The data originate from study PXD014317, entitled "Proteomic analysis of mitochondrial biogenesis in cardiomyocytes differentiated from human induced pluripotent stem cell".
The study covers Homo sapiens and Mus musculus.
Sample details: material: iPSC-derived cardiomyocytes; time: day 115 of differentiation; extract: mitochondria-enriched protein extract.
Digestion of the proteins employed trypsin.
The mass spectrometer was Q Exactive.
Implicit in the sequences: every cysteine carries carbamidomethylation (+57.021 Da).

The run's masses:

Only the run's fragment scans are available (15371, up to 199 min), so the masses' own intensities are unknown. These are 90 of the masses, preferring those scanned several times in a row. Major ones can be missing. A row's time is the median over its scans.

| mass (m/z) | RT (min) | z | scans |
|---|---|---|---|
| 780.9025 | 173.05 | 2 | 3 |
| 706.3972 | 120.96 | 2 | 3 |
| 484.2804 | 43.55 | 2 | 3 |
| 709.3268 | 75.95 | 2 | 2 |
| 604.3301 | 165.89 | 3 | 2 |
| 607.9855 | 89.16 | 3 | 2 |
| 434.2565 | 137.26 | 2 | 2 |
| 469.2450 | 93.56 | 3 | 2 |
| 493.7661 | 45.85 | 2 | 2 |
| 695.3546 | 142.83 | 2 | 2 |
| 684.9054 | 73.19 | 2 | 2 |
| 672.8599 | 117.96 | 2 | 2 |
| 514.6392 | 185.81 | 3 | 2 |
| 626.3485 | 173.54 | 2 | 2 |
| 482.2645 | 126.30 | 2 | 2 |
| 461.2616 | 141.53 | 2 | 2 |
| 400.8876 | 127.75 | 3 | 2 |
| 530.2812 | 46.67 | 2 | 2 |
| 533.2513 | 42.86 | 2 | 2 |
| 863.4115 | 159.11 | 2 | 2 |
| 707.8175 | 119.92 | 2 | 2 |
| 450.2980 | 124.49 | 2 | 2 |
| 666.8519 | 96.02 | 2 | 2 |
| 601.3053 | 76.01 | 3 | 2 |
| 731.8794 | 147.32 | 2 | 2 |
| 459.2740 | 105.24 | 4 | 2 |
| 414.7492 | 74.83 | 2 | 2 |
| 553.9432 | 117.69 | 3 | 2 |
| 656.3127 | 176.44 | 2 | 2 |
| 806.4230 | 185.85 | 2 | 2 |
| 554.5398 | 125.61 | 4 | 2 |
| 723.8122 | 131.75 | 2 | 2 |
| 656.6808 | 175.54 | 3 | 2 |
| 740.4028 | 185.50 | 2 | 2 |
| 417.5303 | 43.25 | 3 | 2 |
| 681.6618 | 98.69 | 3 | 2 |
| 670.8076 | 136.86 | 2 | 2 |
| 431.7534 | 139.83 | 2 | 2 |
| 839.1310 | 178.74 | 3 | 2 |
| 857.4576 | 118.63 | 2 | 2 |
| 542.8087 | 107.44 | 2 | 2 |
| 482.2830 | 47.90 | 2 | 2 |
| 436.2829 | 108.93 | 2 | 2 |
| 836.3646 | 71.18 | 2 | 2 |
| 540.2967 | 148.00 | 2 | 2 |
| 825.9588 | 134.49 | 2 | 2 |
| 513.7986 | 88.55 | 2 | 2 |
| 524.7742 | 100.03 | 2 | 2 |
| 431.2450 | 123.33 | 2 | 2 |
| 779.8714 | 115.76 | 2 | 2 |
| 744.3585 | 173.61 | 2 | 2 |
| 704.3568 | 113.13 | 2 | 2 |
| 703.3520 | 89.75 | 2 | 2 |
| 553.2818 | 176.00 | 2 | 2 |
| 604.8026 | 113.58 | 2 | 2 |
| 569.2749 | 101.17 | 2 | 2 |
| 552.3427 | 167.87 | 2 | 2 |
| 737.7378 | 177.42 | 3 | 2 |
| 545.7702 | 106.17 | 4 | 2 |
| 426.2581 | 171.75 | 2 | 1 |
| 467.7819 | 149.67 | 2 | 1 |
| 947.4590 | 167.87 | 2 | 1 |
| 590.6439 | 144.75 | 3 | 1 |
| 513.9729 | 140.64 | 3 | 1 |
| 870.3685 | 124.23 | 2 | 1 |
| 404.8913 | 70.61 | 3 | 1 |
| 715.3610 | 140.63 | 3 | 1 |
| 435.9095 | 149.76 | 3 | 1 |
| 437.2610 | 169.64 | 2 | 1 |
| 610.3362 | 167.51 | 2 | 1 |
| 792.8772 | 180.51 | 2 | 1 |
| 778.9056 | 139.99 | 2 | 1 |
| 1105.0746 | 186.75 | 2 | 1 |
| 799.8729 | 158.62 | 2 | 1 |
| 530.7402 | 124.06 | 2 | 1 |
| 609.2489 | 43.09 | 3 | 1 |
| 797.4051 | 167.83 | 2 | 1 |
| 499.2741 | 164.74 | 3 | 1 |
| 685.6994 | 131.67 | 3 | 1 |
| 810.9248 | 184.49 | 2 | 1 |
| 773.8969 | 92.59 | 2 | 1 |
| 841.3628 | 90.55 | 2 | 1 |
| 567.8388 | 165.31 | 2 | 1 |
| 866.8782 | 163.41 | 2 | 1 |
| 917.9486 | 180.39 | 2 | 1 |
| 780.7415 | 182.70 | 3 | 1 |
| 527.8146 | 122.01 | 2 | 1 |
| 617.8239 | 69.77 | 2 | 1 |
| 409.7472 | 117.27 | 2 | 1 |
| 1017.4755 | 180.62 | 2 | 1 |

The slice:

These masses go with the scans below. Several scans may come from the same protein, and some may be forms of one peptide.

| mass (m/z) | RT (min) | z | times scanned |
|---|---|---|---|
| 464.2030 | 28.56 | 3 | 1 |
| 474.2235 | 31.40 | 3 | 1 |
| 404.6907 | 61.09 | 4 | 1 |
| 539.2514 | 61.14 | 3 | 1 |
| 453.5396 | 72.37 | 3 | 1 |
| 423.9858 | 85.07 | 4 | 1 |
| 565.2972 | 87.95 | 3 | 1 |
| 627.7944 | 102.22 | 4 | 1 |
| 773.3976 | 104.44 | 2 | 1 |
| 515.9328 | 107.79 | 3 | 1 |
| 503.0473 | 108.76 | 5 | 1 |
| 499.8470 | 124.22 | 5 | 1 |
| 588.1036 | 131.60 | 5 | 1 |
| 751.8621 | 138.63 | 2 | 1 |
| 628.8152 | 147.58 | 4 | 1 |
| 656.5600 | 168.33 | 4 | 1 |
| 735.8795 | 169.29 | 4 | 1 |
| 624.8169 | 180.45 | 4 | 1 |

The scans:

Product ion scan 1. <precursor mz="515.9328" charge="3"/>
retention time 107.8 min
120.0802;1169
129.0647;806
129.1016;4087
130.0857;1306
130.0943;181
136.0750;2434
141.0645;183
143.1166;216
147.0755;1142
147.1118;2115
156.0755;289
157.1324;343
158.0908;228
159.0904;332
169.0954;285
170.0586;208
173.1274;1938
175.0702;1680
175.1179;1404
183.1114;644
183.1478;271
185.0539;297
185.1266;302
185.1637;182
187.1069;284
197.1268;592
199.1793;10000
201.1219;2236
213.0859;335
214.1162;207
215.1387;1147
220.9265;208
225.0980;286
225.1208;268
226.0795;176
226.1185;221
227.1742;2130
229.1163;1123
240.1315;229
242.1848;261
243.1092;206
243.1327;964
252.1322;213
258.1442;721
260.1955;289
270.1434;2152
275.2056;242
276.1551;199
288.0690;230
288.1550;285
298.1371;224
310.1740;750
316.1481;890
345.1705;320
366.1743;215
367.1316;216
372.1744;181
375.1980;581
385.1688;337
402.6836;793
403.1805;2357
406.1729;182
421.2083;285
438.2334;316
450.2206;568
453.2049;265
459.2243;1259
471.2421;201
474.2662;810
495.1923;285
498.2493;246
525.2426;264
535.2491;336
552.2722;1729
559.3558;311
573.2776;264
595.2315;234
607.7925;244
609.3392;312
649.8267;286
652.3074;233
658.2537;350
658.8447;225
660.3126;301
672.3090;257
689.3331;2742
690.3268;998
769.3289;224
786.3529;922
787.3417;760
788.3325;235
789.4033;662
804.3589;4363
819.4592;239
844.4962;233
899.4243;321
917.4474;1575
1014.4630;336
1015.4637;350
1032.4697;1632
Shortlist:
* LLSSLDIDHNQYK - 99%
Peak labels: 129.1016 (y1-H2O), 130.0857 (y1-NH3), 136.0750 (immonium Y), 147.0755 (y2-NH3++), 147.1118 (y1), 173.1274 (int(LS-CO)), 175.0702 (int(SS)), 183.1114 (int(LS-H2O)), 199.1793 (a2), 201.1219 (int(LS)), 227.1742 (b2), 229.1163 (int(LD)), 243.1092 (int(NQ)), 270.1434 (int(LSS-H2O)), 288.1550 (int(LSS)), 298.1371 (int(SLD-H2O)), 310.1740 (y2), 316.1481 (int(SLD)), 345.1705 (y5++), 366.1743 (int(IDH)), 367.1316 (int(DHN)), 402.6836 (y6++), 403.1805 (int(SSLD)), 406.1729 (int(NQY)), 421.2083 (y3-NH3), 438.2334 (y3), 450.2206 (y7-H2O++), 459.2243 (y7++), 495.1923 (int(DHNQ)), 535.2491 (y4-NH3), 552.2722 (y4), 573.2776 (y9++), 607.7925 (y10-H2O++), 660.3126 (y11++), 672.3090 (y5-NH3), 689.3331 (y5), 786.3529 (y6-H2O), 787.3417 (y6-NH3), 804.3589 (y6), 899.4243 (y7-H2O), 917.4474 (y7), 1014.4630 (y8-H2O), 1015.4637 (y8-H2O 13C), 1032.4697 (y8)

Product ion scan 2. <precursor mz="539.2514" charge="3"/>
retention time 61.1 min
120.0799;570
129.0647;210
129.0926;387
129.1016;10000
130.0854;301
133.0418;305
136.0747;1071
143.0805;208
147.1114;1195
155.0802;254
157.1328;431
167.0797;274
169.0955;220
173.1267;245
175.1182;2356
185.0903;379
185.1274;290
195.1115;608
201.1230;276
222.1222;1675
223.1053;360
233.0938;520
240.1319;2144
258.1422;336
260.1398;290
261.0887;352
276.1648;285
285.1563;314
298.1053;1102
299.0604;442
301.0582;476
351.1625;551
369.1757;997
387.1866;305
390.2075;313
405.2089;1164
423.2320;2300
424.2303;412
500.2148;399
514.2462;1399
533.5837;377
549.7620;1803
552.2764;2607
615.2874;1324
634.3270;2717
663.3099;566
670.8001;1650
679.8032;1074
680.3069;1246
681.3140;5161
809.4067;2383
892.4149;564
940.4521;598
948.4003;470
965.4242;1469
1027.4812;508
Shortlist:
* EKEMASMKEEFTR - 99%
Peak labels: 120.0799 (immonium F), 175.1182 (y1), 185.0903 (b3-H2O++), 233.0938 (int(EM-CO)), 240.1319 (b2-H2O), 258.1422 (b2), 260.1398 (int(MK)), 261.0887 (int(EM)), 276.1648 (y2), 369.1757 (b3-H2O), 387.1866 (b3), 405.2089 (y6++), 423.2320 (y3), 500.2148 (b4-H2O), 514.2462 (y8++), 533.5837 (parent-NH3+++), 549.7620 (y9++), 552.2764 (y4), 615.2874 (y10++), 663.3099 (y5-H2O), 670.8001 (b11++), 679.8032 (y11++), 680.3069 (y11++ 13C), 681.3140 (y5), 809.4067 (y6), 940.4521 (y7), 1027.4812 (y8)

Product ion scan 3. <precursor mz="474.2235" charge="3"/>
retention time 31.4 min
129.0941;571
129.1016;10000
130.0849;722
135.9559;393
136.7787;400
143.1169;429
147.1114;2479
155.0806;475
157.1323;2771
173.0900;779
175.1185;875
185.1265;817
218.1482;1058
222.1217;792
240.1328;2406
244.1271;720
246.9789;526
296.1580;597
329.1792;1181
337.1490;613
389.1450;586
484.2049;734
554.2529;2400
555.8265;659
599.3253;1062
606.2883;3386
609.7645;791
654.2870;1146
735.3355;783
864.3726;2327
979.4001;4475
Shortlist:
* LAEKDEEMEQAK - 99%
Peak labels: 129.1016 (y1-H2O), 130.0849 (y1-NH3), 147.1114 (y1), 157.1323 (a2), 185.1265 (b2), 218.1482 (y2), 244.1271 (int(KD)), 296.1580 (b3-H2O), 329.1792 (y3-NH3), 389.1450 (int(MEQ)), 554.2529 (y9++), 606.2883 (y5), 609.7645 (y10-H2O++), 654.2870 (y11++), 735.3355 (y6), 864.3726 (y7), 979.4001 (y8)

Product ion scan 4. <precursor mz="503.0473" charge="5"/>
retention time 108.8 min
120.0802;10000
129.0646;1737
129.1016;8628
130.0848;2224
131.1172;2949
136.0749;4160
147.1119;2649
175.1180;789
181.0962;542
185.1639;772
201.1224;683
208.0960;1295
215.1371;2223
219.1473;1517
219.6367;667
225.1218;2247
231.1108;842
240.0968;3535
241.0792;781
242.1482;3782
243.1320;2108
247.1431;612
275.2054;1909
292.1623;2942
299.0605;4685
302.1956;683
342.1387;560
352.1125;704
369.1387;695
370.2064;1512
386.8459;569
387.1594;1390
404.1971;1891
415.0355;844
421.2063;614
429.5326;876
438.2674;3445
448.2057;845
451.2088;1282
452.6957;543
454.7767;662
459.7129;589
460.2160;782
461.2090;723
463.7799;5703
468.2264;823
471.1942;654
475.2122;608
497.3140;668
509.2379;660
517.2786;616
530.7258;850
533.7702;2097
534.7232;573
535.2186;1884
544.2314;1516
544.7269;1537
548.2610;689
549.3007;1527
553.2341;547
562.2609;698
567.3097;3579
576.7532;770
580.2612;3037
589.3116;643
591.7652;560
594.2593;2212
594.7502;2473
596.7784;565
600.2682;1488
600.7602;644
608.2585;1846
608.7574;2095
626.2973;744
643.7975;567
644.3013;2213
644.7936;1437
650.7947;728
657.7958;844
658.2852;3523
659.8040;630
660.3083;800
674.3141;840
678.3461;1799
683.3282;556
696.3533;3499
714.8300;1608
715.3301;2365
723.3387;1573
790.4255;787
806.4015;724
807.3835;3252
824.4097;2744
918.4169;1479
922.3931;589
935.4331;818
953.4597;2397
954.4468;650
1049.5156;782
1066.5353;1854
Shortlist:
* LQQFFNHHM[Oxidation]FVLEQEEYKK - 99%
Peak labels: 120.0802 (immonium F), 129.1016 (y1-H2O), 130.0848 (y1-NH3), 136.0749 (immonium Y), 147.1119 (y1), 215.1371 (int(LE-CO)), 219.1473 (int(FV-CO)), 219.6367 (y3++), 225.1218 (b2-NH3), 242.1482 (b2), 243.1320 (int(LE)), 247.1431 (int(FV)), 275.2054 (y2), 292.1623 (int(YK)), 370.2064 (b3), 404.1971 (y6-NH3++), 421.2063 (int(EYK)), 438.2674 (y3), 468.2264 (y7-H2O++), 517.2786 (b4), 533.7702 (y8++), 549.3007 (y4-H2O), 567.3097 (y4), 600.2682 (b9++), 678.3461 (y5-H2O), 696.3533 (y5), 714.8300 (b11-NH3++), 715.3301 (b11-NH3++ 13C), 723.3387 (b11++), 806.4015 (y6-H2O), 807.3835 (y6-NH3), 824.4097 (y6), 935.4331 (y7-H2O), 953.4597 (y7), 1049.5156 (y8-NH3), 1066.5353 (y8)

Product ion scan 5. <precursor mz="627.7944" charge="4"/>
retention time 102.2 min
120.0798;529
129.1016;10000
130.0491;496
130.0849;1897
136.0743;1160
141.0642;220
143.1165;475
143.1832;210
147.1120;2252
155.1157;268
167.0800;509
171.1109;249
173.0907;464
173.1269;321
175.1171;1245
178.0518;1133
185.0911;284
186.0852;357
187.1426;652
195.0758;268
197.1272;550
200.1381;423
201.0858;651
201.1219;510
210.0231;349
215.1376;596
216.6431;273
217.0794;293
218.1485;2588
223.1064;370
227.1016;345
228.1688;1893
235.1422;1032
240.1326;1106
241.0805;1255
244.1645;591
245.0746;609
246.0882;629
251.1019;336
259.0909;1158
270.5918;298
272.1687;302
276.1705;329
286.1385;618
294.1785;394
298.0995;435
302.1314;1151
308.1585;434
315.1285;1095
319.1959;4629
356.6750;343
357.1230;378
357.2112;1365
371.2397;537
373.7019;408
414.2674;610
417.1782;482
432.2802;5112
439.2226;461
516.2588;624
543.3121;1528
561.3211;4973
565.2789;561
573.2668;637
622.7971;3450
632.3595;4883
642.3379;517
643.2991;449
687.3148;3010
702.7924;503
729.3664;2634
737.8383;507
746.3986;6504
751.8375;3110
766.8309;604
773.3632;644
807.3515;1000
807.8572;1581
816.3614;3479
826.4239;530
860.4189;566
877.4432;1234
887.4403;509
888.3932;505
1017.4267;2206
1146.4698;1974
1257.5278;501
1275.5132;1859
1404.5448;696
Shortlist:
* VKEMNERLEDEEEMNAELTAK - 99%
Peak labels: 129.1016 (y1-H2O), 130.0849 (y1-NH3), 147.1120 (y1), 173.0907 (int(TA)), 186.0852 (int(NA)), 187.1426 (int(LT-CO)), 197.1272 (int(LT-H2O)), 200.1381 (y2-H2O), 201.0858 (int(AE)), 201.1219 (y2-NH3), 215.1376 (int(LT)), 216.6431 (y4++), 217.0794 (int(ED-CO)), 218.1485 (y2), 228.1688 (b2), 241.0805 (int(EE-H2O)), 245.0746 (int(ED)), 246.0882 (int(MN)), 259.0909 (int(EE)), 315.1285 (int(NAE)), 319.1959 (y3), 357.2112 (b3), 373.7019 (y7++), 414.2674 (y4-H2O), 432.2802 (y4), 439.2226 (y8++), 543.3121 (y5-H2O), 561.3211 (y5), 565.2789 (b9++), 622.7971 (b10++), 632.3595 (y6), 687.3148 (b11++), 729.3664 (y7-NH3), 746.3986 (y7), 751.8375 (b12++), 807.3515 (b13-H2O++), 807.8572 (b13-NH3++), 816.3614 (b13++), 860.4189 (y8-NH3), 877.4432 (y8), 887.4403 (b7)

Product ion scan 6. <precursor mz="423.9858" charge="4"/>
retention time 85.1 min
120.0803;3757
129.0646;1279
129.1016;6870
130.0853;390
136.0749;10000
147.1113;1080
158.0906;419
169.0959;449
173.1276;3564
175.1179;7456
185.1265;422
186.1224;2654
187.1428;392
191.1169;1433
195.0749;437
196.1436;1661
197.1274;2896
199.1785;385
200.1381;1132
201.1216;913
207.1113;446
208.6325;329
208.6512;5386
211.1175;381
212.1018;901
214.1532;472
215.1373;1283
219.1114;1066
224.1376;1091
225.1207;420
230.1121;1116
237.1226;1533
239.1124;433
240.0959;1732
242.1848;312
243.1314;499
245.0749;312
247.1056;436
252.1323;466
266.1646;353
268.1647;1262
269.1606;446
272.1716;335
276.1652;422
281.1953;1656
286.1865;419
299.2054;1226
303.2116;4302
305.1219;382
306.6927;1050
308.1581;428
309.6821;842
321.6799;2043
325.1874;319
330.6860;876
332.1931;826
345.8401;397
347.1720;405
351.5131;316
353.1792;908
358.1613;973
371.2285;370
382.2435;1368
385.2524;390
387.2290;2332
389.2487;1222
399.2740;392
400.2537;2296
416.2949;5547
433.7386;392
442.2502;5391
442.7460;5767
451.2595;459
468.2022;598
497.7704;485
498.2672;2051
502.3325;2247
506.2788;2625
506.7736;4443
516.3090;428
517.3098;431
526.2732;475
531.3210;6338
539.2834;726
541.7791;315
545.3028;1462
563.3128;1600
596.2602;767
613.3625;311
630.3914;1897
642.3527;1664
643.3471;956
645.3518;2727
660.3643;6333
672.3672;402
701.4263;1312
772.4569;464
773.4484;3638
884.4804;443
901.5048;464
Shortlist:
* GKLTYTQQLEDLKR - 99%
Peak labels: 136.0749 (immonium Y), 158.0906 (y1-NH3), 169.0959 (b2-NH3), 175.1179 (y1), 186.1224 (b2), 187.1428 (int(LT-CO)), 197.1274 (int(LT-H2O)), 200.1381 (y3-NH3++), 208.6512 (y3++), 212.1018 (int(TQ-H2O)), 215.1373 (int(LT)), 225.1207 (int(LE-H2O)), 230.1121 (int(TQ)), 242.1848 (int(KL)), 243.1314 (int(LE)), 245.0749 (int(ED)), 266.1646 (y4++), 281.1953 (b3-H2O), 286.1865 (y2-NH3), 299.2054 (b3), 303.2116 (y2), 321.6799 (y5-H2O++), 330.6860 (y5++), 358.1613 (int(LED)), 382.2435 (b4-H2O), 387.2290 (y6++), 400.2537 (b4), 416.2949 (y3), 442.2502 (y7-H2O++), 442.7460 (y7-NH3++), 451.2595 (y7++), 506.2788 (y8-H2O++), 506.7736 (y8-NH3++), 531.3210 (y4), 545.3028 (b5-H2O), 563.3128 (b5), 642.3527 (y5-H2O), 660.3643 (y5), 773.4484 (y6), 884.4804 (y7-NH3), 901.5048 (y7)

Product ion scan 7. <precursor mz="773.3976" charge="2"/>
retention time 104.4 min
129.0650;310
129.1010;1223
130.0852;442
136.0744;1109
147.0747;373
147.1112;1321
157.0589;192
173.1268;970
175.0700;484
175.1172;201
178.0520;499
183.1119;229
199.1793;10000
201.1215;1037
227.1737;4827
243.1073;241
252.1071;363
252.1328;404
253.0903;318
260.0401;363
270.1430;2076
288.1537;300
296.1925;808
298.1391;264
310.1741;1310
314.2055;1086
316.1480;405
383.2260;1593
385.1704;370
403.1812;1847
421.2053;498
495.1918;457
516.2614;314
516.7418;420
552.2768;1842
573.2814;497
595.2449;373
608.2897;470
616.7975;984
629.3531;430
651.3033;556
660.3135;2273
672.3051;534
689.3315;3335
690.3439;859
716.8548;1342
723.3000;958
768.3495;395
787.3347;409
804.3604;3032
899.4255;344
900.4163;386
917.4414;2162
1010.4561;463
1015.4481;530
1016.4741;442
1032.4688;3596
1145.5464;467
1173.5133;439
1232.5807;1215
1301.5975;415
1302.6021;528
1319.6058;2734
Same neutral mass as scan 1, at another charge, but 3 min earlier. Shared peaks include scan 1's y2, y4, y5, y6, y7, y8, y9++ and y11++.
Shortlist:
* LLSSLDIDHNQYK - 99%
Peak labels: 129.1010 (y1-H2O), 130.0852 (y1-NH3), 136.0744 (immonium Y), 147.0747 (int(SS-CO)), 147.1112 (y1), 157.0589 (int(SS-H2O)), 173.1268 (int(LS-CO)), 175.0700 (int(SS)), 183.1119 (int(LS-H2O)), 199.1793 (a2), 201.1215 (int(LS)), 227.1737 (b2), 243.1073 (int(NQ)), 252.1071 (int(HN)), 253.0903 (int(DH)), 270.1430 (int(LSS-H2O)), 288.1537 (int(LSS)), 296.1925 (b3-H2O), 298.1391 (int(SLD-H2O)), 310.1741 (y2), 314.2055 (b3), 316.1480 (int(SLD)), 383.2260 (b4-H2O), 403.1812 (int(SSLD)), 421.2053 (y3-NH3), 495.1918 (int(DHNQ)), 516.7418 (y8++), 552.2768 (y4), 573.2814 (y9++), 608.2897 (y10-NH3++), 616.7975 (y10++), 629.3531 (b6), 651.3033 (y11-H2O++), 660.3135 (y11++), 672.3051 (y5-NH3), 689.3315 (y5), 716.8548 (y12++), 787.3347 (y6-NH3), 804.3604 (y6), 899.4255 (y7-H2O), 900.4163 (y7-NH3), 917.4414 (y7), 1015.4481 (y8-NH3), 1032.4688 (y8), 1145.5464 (y9), 1232.5807 (y10), 1301.5975 (y11-H2O), 1302.6021 (y11-NH3), 1319.6058 (y11)

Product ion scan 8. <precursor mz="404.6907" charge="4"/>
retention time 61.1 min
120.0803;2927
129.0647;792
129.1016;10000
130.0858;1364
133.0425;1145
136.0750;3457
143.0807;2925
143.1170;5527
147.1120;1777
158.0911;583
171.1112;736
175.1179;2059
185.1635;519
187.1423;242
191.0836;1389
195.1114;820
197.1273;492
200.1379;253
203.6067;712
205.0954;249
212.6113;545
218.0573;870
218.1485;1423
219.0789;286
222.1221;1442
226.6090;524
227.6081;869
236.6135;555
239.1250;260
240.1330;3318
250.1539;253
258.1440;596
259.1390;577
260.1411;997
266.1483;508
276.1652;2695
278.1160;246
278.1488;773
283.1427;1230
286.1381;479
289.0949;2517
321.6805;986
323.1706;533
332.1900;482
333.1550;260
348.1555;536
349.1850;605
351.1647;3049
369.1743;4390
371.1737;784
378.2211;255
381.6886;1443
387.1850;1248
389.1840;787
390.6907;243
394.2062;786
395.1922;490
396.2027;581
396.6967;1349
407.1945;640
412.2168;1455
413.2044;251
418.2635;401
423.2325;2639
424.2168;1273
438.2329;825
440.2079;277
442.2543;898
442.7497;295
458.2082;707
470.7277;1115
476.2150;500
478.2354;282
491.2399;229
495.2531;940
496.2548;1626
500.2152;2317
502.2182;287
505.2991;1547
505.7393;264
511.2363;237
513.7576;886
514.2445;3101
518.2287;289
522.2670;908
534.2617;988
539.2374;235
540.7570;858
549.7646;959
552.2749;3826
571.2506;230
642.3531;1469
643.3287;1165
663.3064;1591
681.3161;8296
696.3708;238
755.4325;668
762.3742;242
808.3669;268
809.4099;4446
The same neutral mass as scan 2, at another charge and at about the same time. Recurring here: that scan's y1, y2, y3, y4, y5, y6, y8++ and y9++.
Shortlist:
* EKEMASMKEEFTR - 99%
Peak labels: 120.0803 (immonium F), 158.0911 (y1-NH3), 175.1179 (y1), 191.0836 (int(SM-CO)), 203.6067 (y3-NH3++), 219.0789 (int(SM)), 240.1330 (b2-H2O), 258.1440 (b2), 259.1390 (y2-NH3), 260.1411 (int(MK)), 276.1652 (y2), 369.1743 (b3-H2O), 371.1737 (int(KEM-H2O)), 387.1850 (b3), 389.1840 (int(KEM)), 396.2027 (y6-H2O++), 396.6967 (y6-NH3++), 423.2325 (y3), 470.7277 (y7++), 476.2150 (int(SMKE)), 500.2152 (b4-H2O), 514.2445 (y8++), 518.2287 (b4), 534.2617 (y4-H2O), 540.7570 (y9-H2O++), 549.7646 (y9++), 552.2749 (y4), 571.2506 (b5-H2O), 663.3064 (y5-H2O), 681.3161 (y5), 808.3669 (parent++), 809.4099 (y6)

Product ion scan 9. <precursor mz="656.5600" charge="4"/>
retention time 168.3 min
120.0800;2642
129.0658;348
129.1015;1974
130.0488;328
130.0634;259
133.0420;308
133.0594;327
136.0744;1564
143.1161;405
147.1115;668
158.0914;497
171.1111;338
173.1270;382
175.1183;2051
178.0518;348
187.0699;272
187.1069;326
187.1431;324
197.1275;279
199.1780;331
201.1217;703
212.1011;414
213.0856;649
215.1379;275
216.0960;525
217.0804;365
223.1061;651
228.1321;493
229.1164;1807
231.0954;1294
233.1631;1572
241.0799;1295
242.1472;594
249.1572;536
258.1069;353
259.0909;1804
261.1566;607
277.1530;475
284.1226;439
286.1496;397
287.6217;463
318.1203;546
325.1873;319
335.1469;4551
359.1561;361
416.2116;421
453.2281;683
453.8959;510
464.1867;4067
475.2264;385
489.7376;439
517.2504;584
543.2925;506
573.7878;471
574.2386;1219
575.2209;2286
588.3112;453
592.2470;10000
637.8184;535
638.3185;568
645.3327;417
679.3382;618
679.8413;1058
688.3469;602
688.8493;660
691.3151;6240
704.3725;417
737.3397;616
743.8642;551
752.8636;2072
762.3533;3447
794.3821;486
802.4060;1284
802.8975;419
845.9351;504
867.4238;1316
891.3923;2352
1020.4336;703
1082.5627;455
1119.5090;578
Shortlist:
* KKM[Oxidation]DADLSQLQTEVEEAVQECR - 99%
Peak labels: 129.1015 (b2++), 133.0420 (immonium C(cam)), 143.1161 (int(AV-CO)), 158.0914 (y1-NH3), 171.1111 (int(AV)), 173.1270 (int(LS-CO)), 175.1183 (y1), 187.0699 (int(DA)), 201.1217 (int(LS)), 213.0856 (int(TE-H2O)), 216.0960 (int(SQ)), 228.1321 (int(VQ)), 229.1164 (int(DL)), 231.0954 (int(TE)), 241.0799 (int(EE-H2O)), 242.1472 (int(QL)), 258.1069 (int(QE)), 259.0909 (int(EE)), 287.6217 (y4-H2O++), 318.1203 (y2-NH3), 335.1469 (y2), 359.1561 (int(QTE)), 453.2281 (b8++), 464.1867 (y3), 517.2504 (b9++), 573.7878 (b10++), 574.2386 (y4-H2O), 575.2209 (y4-NH3), 592.2470 (y4), 637.8184 (b11++), 638.3185 (b11++ 13C), 679.3382 (b12-H2O++), 679.8413 (b12-NH3++), 688.3469 (b12++), 688.8493 (b12++ 13C), 691.3151 (y5), 743.8642 (b13-H2O++), 752.8636 (b13++), 762.3533 (y6), 802.4060 (b14++), 891.3923 (y7), 1020.4336 (y8), 1119.5090 (y9)

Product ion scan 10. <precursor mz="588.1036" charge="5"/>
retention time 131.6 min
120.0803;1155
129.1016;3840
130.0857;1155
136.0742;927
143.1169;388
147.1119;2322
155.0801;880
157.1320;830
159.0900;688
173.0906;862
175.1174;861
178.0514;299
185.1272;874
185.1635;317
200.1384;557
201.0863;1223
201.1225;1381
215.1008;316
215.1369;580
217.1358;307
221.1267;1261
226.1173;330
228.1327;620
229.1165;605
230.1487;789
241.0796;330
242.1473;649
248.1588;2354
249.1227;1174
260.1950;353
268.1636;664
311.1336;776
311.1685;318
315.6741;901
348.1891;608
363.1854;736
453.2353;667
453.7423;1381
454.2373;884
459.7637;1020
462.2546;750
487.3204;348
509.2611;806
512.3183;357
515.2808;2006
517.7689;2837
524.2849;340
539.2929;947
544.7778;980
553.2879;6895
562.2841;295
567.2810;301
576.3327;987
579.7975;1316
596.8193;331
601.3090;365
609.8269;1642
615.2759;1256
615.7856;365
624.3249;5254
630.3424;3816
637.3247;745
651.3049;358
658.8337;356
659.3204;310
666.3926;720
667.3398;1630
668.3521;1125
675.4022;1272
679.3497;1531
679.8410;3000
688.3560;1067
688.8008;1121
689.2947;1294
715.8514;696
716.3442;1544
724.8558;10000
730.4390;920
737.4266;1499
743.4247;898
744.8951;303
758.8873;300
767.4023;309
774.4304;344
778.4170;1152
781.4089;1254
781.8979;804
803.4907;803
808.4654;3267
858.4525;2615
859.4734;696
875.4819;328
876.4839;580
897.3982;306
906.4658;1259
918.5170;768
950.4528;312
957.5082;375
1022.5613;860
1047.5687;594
Shortlist:
* KALQEAHQQALDDLQAEEDKVNTLTK - 99%
Peak labels: 129.1016 (y1-H2O), 130.0857 (y1-NH3), 147.1119 (y1), 157.1320 (int(AL-CO)), 173.0906 (int(EA-CO)), 185.1272 (int(AL)), 200.1384 (b2), 201.0863 (int(EA)), 201.1225 (int(LD-CO)), 215.1369 (int(TL)), 229.1165 (int(LD)), 230.1487 (y2-H2O), 242.1473 (int(LQ)), 248.1588 (y2), 453.7423 (b8++), 459.7637 (y8++), 509.2611 (b9-NH3++), 515.2808 (y9-H2O++), 517.7689 (b9++), 524.2849 (y9++), 544.7778 (b10-NH3++), 553.2879 (b10++), 576.3327 (y5), 579.7975 (y10-H2O++), 609.8269 (b11++), 624.3249 (y11++), 658.8337 (b12-NH3++), 667.3398 (b12++), 675.4022 (y6), 679.3497 (y12-H2O++), 679.8410 (y12-NH3++), 688.3560 (y12++), 715.8514 (b13-H2O++), 716.3442 (b13-NH3++), 724.8558 (b13++), 744.8951 (y13++), 778.4170 (b7), 803.4907 (y7), 906.4658 (b8), 918.5170 (y8), 1047.5687 (y9)
Looks chimeric with: KGVNLPGAAVDLPAVSEK/3 at m/z 589.00, with 363.1854 (y3), 462.2546 (y4), 512.3183 (b5), 630.3424 (y6), 666.3926 (b7), 737.4266 (b8), 743.4247 (y7), 808.4654 (b9), 858.4525 (y8), 1022.5613 (b11)

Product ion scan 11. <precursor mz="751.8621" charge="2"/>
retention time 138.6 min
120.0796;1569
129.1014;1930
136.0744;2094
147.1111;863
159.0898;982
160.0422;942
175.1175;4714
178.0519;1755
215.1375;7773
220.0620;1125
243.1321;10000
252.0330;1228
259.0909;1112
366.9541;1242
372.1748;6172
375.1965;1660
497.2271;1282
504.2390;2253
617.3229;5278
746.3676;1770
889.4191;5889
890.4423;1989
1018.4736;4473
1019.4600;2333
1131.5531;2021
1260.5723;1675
Shortlist:
* IEELEE[Methyl]ELEAER - 75%
* IEELEE[Methyl]EIEAER - 15%
The sequence fits with Ile and with Leu.
Peak labels (first sequence): 175.1175 (y1), 215.1375 (a2), 243.1321 (b2), 259.0909 (int(EE)), 372.1748 (b3), 375.1965 (y3), 504.2390 (y4), 617.3229 (y5), 746.3676 (y6), 889.4191 (y7), 1018.4736 (y8), 1131.5531 (y9), 1260.5723 (y10)

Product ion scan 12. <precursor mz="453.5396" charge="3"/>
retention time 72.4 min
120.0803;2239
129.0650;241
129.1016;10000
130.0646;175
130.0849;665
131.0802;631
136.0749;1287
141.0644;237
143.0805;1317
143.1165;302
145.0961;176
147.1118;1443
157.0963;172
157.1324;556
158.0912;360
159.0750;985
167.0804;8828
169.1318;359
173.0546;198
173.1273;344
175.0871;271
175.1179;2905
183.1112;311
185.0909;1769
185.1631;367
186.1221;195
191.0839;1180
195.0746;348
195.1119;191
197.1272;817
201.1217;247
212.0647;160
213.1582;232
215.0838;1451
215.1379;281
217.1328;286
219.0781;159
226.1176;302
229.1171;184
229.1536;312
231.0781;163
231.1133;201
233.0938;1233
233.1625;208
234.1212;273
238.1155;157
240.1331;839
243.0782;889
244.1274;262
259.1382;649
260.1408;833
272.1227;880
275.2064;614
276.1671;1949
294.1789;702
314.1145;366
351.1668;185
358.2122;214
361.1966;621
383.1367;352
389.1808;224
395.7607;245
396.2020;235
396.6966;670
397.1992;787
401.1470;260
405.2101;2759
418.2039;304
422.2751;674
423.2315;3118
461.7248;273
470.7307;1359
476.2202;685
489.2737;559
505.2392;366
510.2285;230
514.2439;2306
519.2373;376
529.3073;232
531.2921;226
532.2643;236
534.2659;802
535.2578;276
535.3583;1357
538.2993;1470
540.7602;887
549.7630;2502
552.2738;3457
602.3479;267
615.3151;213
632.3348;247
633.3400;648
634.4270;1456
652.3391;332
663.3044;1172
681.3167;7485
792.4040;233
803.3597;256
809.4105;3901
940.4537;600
Against scan 2, this peptide measures about 257.14 Da lighter. Recurring here: that scan's y3, y4, y5, y6, y6++, y7, y8++ and y9++.
Shortlist:
* EMASMKEEFTR - 99%
Peak labels: 120.0803 (immonium F), 131.0802 (int(AS-CO)), 141.0644 (int(AS-H2O)), 158.0912 (y1-NH3), 159.0750 (int(AS)), 175.1179 (y1), 191.0839 (int(SM-CO)), 219.0781 (int(SM)), 233.0938 (a2), 243.0782 (b2-H2O), 259.1382 (y2-NH3), 260.1408 (int(MK)), 276.1671 (y2), 314.1145 (b3-H2O), 389.1808 (int(MKE)), 396.2020 (y6-H2O++), 396.6966 (y6-NH3++), 401.1470 (b4-H2O), 405.2101 (y6++), 423.2315 (y3), 461.7248 (y7-H2O++), 470.7307 (y7++), 505.2392 (y8-H2O++), 514.2439 (y8++), 534.2659 (y4-H2O), 540.7602 (y9-H2O++), 549.7630 (y9++), 552.2738 (y4), 663.3044 (y5-H2O), 681.3167 (y5), 809.4105 (y6), 940.4537 (y7)

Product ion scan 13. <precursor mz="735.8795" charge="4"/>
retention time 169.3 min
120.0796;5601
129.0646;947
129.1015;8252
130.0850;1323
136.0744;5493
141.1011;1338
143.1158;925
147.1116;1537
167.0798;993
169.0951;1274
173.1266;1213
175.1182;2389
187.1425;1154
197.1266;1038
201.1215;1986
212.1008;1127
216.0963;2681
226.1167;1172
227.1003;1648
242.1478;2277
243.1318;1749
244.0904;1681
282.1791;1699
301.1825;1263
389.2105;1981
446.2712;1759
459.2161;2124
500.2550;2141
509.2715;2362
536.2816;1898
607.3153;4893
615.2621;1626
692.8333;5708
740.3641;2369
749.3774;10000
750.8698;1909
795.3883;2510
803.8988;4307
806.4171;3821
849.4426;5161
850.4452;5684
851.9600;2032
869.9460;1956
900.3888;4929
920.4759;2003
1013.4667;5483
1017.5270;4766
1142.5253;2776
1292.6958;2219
Shortlist:
* KDQSPGKGTLEDQIIQANPALEAFGNAK - 90%
Peak labels: 120.0796 (immonium F), 129.1015 (y1-H2O), 130.0850 (y1-NH3), 141.1011 (int(PA-CO)), 147.1116 (y1), 169.0951 (int(PA)), 201.1215 (y2-NH3), 212.1008 (int(NP)), 216.0963 (int(QS)), 226.1167 (b2-H2O), 227.1003 (b2-NH3), 242.1478 (int(QI)), 243.1318 (int(LE)), 244.0904 (int(DQ)), 282.1791 (int(PAL)), 389.2105 (y4), 459.2161 (b4), 509.2715 (y10++), 536.2816 (y5), 607.3153 (y6), 692.8333 (b13++), 740.3641 (b14-H2O++), 749.3774 (b14++), 849.4426 (y8), 869.9460 (b16++), 920.4759 (y9), 1017.5270 (y10)

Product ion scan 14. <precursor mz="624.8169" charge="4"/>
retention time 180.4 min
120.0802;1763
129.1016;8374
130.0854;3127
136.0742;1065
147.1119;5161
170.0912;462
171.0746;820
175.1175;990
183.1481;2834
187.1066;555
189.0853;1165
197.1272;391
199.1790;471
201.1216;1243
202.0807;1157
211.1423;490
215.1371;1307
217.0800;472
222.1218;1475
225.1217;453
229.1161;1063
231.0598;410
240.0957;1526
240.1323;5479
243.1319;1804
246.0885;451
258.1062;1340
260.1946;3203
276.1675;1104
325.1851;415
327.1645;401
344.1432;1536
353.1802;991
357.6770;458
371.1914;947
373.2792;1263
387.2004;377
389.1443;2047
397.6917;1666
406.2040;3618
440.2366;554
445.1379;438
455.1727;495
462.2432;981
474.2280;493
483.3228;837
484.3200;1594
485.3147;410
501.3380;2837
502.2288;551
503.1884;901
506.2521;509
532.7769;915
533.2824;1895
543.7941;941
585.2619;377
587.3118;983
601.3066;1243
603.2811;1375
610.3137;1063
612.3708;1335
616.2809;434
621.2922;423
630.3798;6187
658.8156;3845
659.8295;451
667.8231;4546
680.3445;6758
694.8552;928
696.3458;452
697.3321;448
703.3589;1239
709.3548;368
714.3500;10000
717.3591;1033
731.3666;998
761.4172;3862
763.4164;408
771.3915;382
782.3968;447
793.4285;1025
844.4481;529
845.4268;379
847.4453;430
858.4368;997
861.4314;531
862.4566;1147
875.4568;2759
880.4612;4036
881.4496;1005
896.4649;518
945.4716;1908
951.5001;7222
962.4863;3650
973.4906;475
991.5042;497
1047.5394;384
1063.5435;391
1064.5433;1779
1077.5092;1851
Shortlist:
* EKSEFKLELDDVTSNMEQIIK - 99%
Peak labels: 120.0802 (immonium F), 129.1016 (y1-H2O), 130.0854 (y1-NH3), 147.1119 (y1), 171.0746 (int(TS-H2O)), 189.0853 (int(TS)), 201.1216 (int(VT)), 202.0807 (int(SN)), 215.1371 (int(LE-CO)), 217.0800 (int(SE)), 225.1217 (int(LE-H2O)), 229.1161 (int(LD)), 231.0598 (int(DD)), 240.0957 (int(EQ-H2O)), 240.1323 (b2-H2O), 243.1319 (int(LE)), 246.0885 (int(NM)), 258.1062 (int(EQ)), 260.1946 (y2), 276.1675 (int(FK)), 327.1645 (b3-H2O), 344.1432 (int(LDD)), 353.1802 (int(EQI-H2O)), 371.1914 (int(EQI)), 373.2792 (y3), 389.1443 (int(MEQ)), 483.3228 (y4-H2O), 501.3380 (y4), 502.2288 (int(MEQI)), 503.1884 (int(NMEQ)), 543.7941 (b9-H2O++), 601.3066 (b10-H2O++), 603.2811 (b5-H2O), 610.3137 (b10++), 612.3708 (y5-H2O), 621.2922 (b5), 630.3798 (y5), 658.8156 (b11-H2O++), 667.8231 (b11++), 717.3591 (b12++), 731.3666 (b6-H2O), 761.4172 (y6), 844.4481 (b7-H2O), 845.4268 (b7-NH3), 858.4368 (y7-NH3), 862.4566 (b7), 875.4568 (y7), 945.4716 (y8-NH3), 962.4863 (y8), 973.4906 (b8-H2O), 991.5042 (b8), 1063.5435 (y9)

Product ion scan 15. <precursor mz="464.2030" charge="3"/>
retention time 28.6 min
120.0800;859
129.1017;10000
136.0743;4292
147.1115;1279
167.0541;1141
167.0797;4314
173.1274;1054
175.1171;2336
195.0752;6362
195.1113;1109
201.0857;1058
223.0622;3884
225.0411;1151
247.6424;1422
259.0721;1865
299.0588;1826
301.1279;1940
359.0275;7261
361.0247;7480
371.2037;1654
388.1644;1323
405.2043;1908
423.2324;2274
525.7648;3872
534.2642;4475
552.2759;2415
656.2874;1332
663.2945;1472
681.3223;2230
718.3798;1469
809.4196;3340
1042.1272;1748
Relative to scan 12, this peptide measures about 31.99 Da heavier. The peaks in common include that scan's y1, y3, y4, y5, y6 and y6++.
Shortlist:
* EM[Oxidation]ASM[Oxidation]KEEFTR - 99%
Peak labels: 120.0800 (immonium F), 175.1171 (y1), 259.0721 (b2-H2O), 405.2043 (y6++), 423.2324 (y3), 534.2642 (y4-H2O), 552.2759 (y4), 681.3223 (y5), 809.4196 (y6)

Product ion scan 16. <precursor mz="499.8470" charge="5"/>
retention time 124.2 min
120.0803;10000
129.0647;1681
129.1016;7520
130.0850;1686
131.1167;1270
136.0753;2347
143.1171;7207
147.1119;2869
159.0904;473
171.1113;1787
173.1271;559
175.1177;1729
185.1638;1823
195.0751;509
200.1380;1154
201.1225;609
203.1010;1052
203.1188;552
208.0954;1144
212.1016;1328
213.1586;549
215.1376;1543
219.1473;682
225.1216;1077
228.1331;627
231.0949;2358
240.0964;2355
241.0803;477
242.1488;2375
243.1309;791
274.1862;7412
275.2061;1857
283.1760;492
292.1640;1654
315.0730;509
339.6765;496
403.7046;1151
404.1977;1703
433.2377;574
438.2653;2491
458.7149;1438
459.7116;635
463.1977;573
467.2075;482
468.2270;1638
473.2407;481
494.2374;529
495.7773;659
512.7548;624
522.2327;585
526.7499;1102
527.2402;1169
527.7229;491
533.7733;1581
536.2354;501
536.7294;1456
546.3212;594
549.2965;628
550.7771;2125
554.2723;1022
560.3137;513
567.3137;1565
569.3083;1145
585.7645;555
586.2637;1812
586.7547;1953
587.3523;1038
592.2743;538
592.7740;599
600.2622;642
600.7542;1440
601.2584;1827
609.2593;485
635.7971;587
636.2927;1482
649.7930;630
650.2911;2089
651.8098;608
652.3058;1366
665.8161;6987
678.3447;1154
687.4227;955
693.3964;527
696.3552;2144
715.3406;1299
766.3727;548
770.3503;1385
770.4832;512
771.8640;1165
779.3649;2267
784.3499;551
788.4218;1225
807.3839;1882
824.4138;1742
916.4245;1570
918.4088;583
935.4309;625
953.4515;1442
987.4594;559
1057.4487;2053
Relative to scan 4, the neutral mass is about 16.00 Da lighter. The peaks in common include that scan's y1, y2, y3, y4, y5, y6, y7 and y8++. Shifted by that mass, divided by the ion's charge: scan 4's b9++ to 592.2743, b11++ to 715.3406.
Shortlist:
* LQQFFNHHMFVLEQEEYKK - 99%
Peak labels: 120.0803 (immonium F), 129.1016 (y1-H2O), 130.0850 (y1-NH3), 136.0753 (immonium Y), 147.1119 (y1), 225.1216 (b2-NH3), 242.1488 (b2), 275.2061 (y2), 339.6765 (y5-H2O++), 403.7046 (y6-H2O++), 404.1977 (y6-NH3++), 438.2653 (y3), 468.2270 (y7-H2O++), 526.7499 (b8++), 533.7733 (y8++), 536.2354 (int(FNHH)), 549.2965 (y4-H2O), 567.3137 (y4), 592.2743 (b9++), 592.7740 (b9++ 13C), 665.8161 (b10++), 678.3447 (y5-H2O), 696.3552 (y5), 715.3406 (b11++), 807.3839 (y6-NH3), 824.4138 (y6), 935.4309 (y7-H2O), 953.4515 (y7)

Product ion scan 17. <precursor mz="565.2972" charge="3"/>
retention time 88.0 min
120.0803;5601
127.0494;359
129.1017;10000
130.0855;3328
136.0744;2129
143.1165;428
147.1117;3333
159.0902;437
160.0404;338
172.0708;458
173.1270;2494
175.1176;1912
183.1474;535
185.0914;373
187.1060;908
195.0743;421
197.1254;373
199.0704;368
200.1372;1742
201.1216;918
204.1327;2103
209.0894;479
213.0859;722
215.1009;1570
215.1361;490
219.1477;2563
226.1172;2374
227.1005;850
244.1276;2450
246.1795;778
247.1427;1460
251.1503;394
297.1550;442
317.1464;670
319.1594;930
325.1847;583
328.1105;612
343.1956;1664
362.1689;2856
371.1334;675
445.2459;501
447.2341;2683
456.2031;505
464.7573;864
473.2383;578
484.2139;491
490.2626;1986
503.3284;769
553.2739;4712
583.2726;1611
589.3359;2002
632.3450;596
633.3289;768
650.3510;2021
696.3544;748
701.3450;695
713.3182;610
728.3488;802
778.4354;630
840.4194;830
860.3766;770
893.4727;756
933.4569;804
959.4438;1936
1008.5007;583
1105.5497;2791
Shortlist:
* KDVFVPDDKQEFVK - 99%
Peak labels: 120.0803 (immonium F), 129.1017 (y1-H2O), 130.0855 (y1-NH3), 147.1117 (y1), 185.0914 (int(PD-CO)), 187.1060 (int(DV-CO)), 197.1254 (y3++), 213.0859 (int(PD)), 215.1009 (int(DV)), 219.1477 (int(VF-CO)), 226.1172 (b2-H2O), 227.1005 (b2-NH3), 244.1276 (b2), 246.1795 (y2), 247.1427 (int(VF)), 325.1847 (b3-H2O), 328.1105 (int(PDD)), 343.1956 (b3), 362.1689 (int(DVF)), 447.2341 (y7++), 456.2031 (int(PDDK)), 473.2383 (b4-NH3), 490.2626 (b4), 553.2739 (y9++), 589.3359 (b5), 632.3450 (y5-H2O), 633.3289 (y5-NH3), 650.3510 (y5), 778.4354 (y6), 893.4727 (y7), 1008.5007 (y8), 1105.5497 (y9)

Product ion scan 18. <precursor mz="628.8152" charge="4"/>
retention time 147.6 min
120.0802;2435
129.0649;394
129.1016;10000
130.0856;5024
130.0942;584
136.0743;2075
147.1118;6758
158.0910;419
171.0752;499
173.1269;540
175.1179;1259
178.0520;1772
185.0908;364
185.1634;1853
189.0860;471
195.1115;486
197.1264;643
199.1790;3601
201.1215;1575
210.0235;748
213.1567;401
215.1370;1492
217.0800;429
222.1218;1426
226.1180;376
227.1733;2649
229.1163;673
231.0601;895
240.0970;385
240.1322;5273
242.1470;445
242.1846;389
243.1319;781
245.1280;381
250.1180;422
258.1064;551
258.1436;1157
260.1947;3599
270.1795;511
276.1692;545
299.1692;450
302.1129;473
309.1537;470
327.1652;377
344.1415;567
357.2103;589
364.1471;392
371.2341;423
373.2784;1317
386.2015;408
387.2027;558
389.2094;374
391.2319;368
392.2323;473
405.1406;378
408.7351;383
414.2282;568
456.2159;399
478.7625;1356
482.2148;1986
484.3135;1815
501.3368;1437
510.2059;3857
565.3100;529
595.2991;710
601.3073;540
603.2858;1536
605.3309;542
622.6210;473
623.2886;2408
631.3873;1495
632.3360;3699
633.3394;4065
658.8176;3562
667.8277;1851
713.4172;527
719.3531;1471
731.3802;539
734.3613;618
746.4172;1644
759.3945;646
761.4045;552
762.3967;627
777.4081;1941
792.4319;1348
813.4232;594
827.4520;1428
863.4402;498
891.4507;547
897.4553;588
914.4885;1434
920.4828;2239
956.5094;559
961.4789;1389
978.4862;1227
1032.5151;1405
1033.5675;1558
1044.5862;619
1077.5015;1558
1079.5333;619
Relative to scan 14, the neutral mass is about 15.99 Da heavier. Recurring here: that scan's b11++, y1, y2, y3 and y4. Shifted by that mass: scan 14's y6 to 777.4081, y7 to 891.4507, y8 to 978.4862, y9 to 1079.5333.
Shortlist:
* EKSEFKLELDDVTSNM[Oxidation]EQIIK - 99%
Peak labels: 120.0802 (immonium F), 129.1016 (y1-H2O), 130.0856 (y1-NH3), 147.1118 (y1), 240.1322 (b2-H2O), 242.1846 (y2-H2O), 258.1436 (b2), 260.1947 (y2), 327.1652 (b3-H2O), 344.1415 (int(LDD)), 357.2103 (y6-CH4SO++), 364.1471 (int(SEF)), 373.2784 (y3), 389.2094 (y6++), 405.1406 (int(M[Oxidation]EQ)), 484.3135 (y4-NH3), 501.3368 (y4), 601.3073 (b10-H2O++), 658.8176 (b11-H2O++), 667.8277 (b11++), 713.4172 (y6-CH4SO), 759.3945 (y6-H2O), 777.4081 (y6), 827.4520 (y7-CH4SO), 891.4507 (y7), 914.4885 (y8-CH4SO), 978.4862 (y8), 1079.5333 (y9)

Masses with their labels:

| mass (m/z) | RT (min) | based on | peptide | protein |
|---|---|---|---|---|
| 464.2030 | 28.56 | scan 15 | EM[Oxidation]ASM[Oxidation]KEEFTR | MYH7 |
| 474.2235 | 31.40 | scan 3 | LAEKDEEMEQAK | MYH7 (or a close relative) |
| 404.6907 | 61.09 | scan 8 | EKEMASMKEEFTR | MYH7 |
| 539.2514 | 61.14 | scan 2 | EKEMASMKEEFTR | MYH7 |
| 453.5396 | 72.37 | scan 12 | EMASMKEEFTR | MYH7 |
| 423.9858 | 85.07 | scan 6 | GKLTYTQQLEDLKR | MYH7 |
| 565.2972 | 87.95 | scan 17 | KDVFVPDDKQEFVK | MYH7 |
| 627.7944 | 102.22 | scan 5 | VKEMNERLEDEEEMNAELTAK | MYH7 (or a close relative) |
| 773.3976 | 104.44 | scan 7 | LLSSLDIDHNQYK | MYH7 (or a close relative) |
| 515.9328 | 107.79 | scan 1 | LLSSLDIDHNQYK | MYH7 (or a close relative) |
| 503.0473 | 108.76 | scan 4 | LQQFFNHHM[Oxidation]FVLEQEEYKK | MYH7 (or a close relative) |
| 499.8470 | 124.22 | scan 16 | LQQFFNHHMFVLEQEEYKK | MYH7 (or a close relative) |
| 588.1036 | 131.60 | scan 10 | KALQEAHQQALDDLQAEEDKVNTLTK | MYH7 (or a close relative) |
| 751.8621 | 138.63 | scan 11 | IEELEE[Methyl]ELEAER (I or L uncertain) | MYH7 (or a close relative) |
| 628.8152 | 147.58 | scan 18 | EKSEFKLELDDVTSNM[Oxidation]EQIIK | MYH7 (or a close relative) |
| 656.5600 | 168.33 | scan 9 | KKM[Oxidation]DADLSQLQTEVEEAVQECR | MYH7 |
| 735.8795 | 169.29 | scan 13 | KDQSPGKGTLEDQIIQANPALEAFGNAK | MYH7 |
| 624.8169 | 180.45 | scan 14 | EKSEFKLELDDVTSNMEQIIK | MYH7 (or a close relative) |

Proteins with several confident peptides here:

- Scans 1, 2, 3, 4, 5, 6, 7, 8, 9, 10, 11, 12, 13, 14, 15, 16, 17 and 18: 13 peptides of Myosin-7 (MYH7, P12883). These scans cover residues 35-48, 207-234, 485-503, 745-757, 846-858, 919-939, 997-1022, 1115-1126, 1220-1240, 1304-1317, 1576-1587 and 1728-1749 of its 1935 residues. 7 of the peptides could also come from a close relative.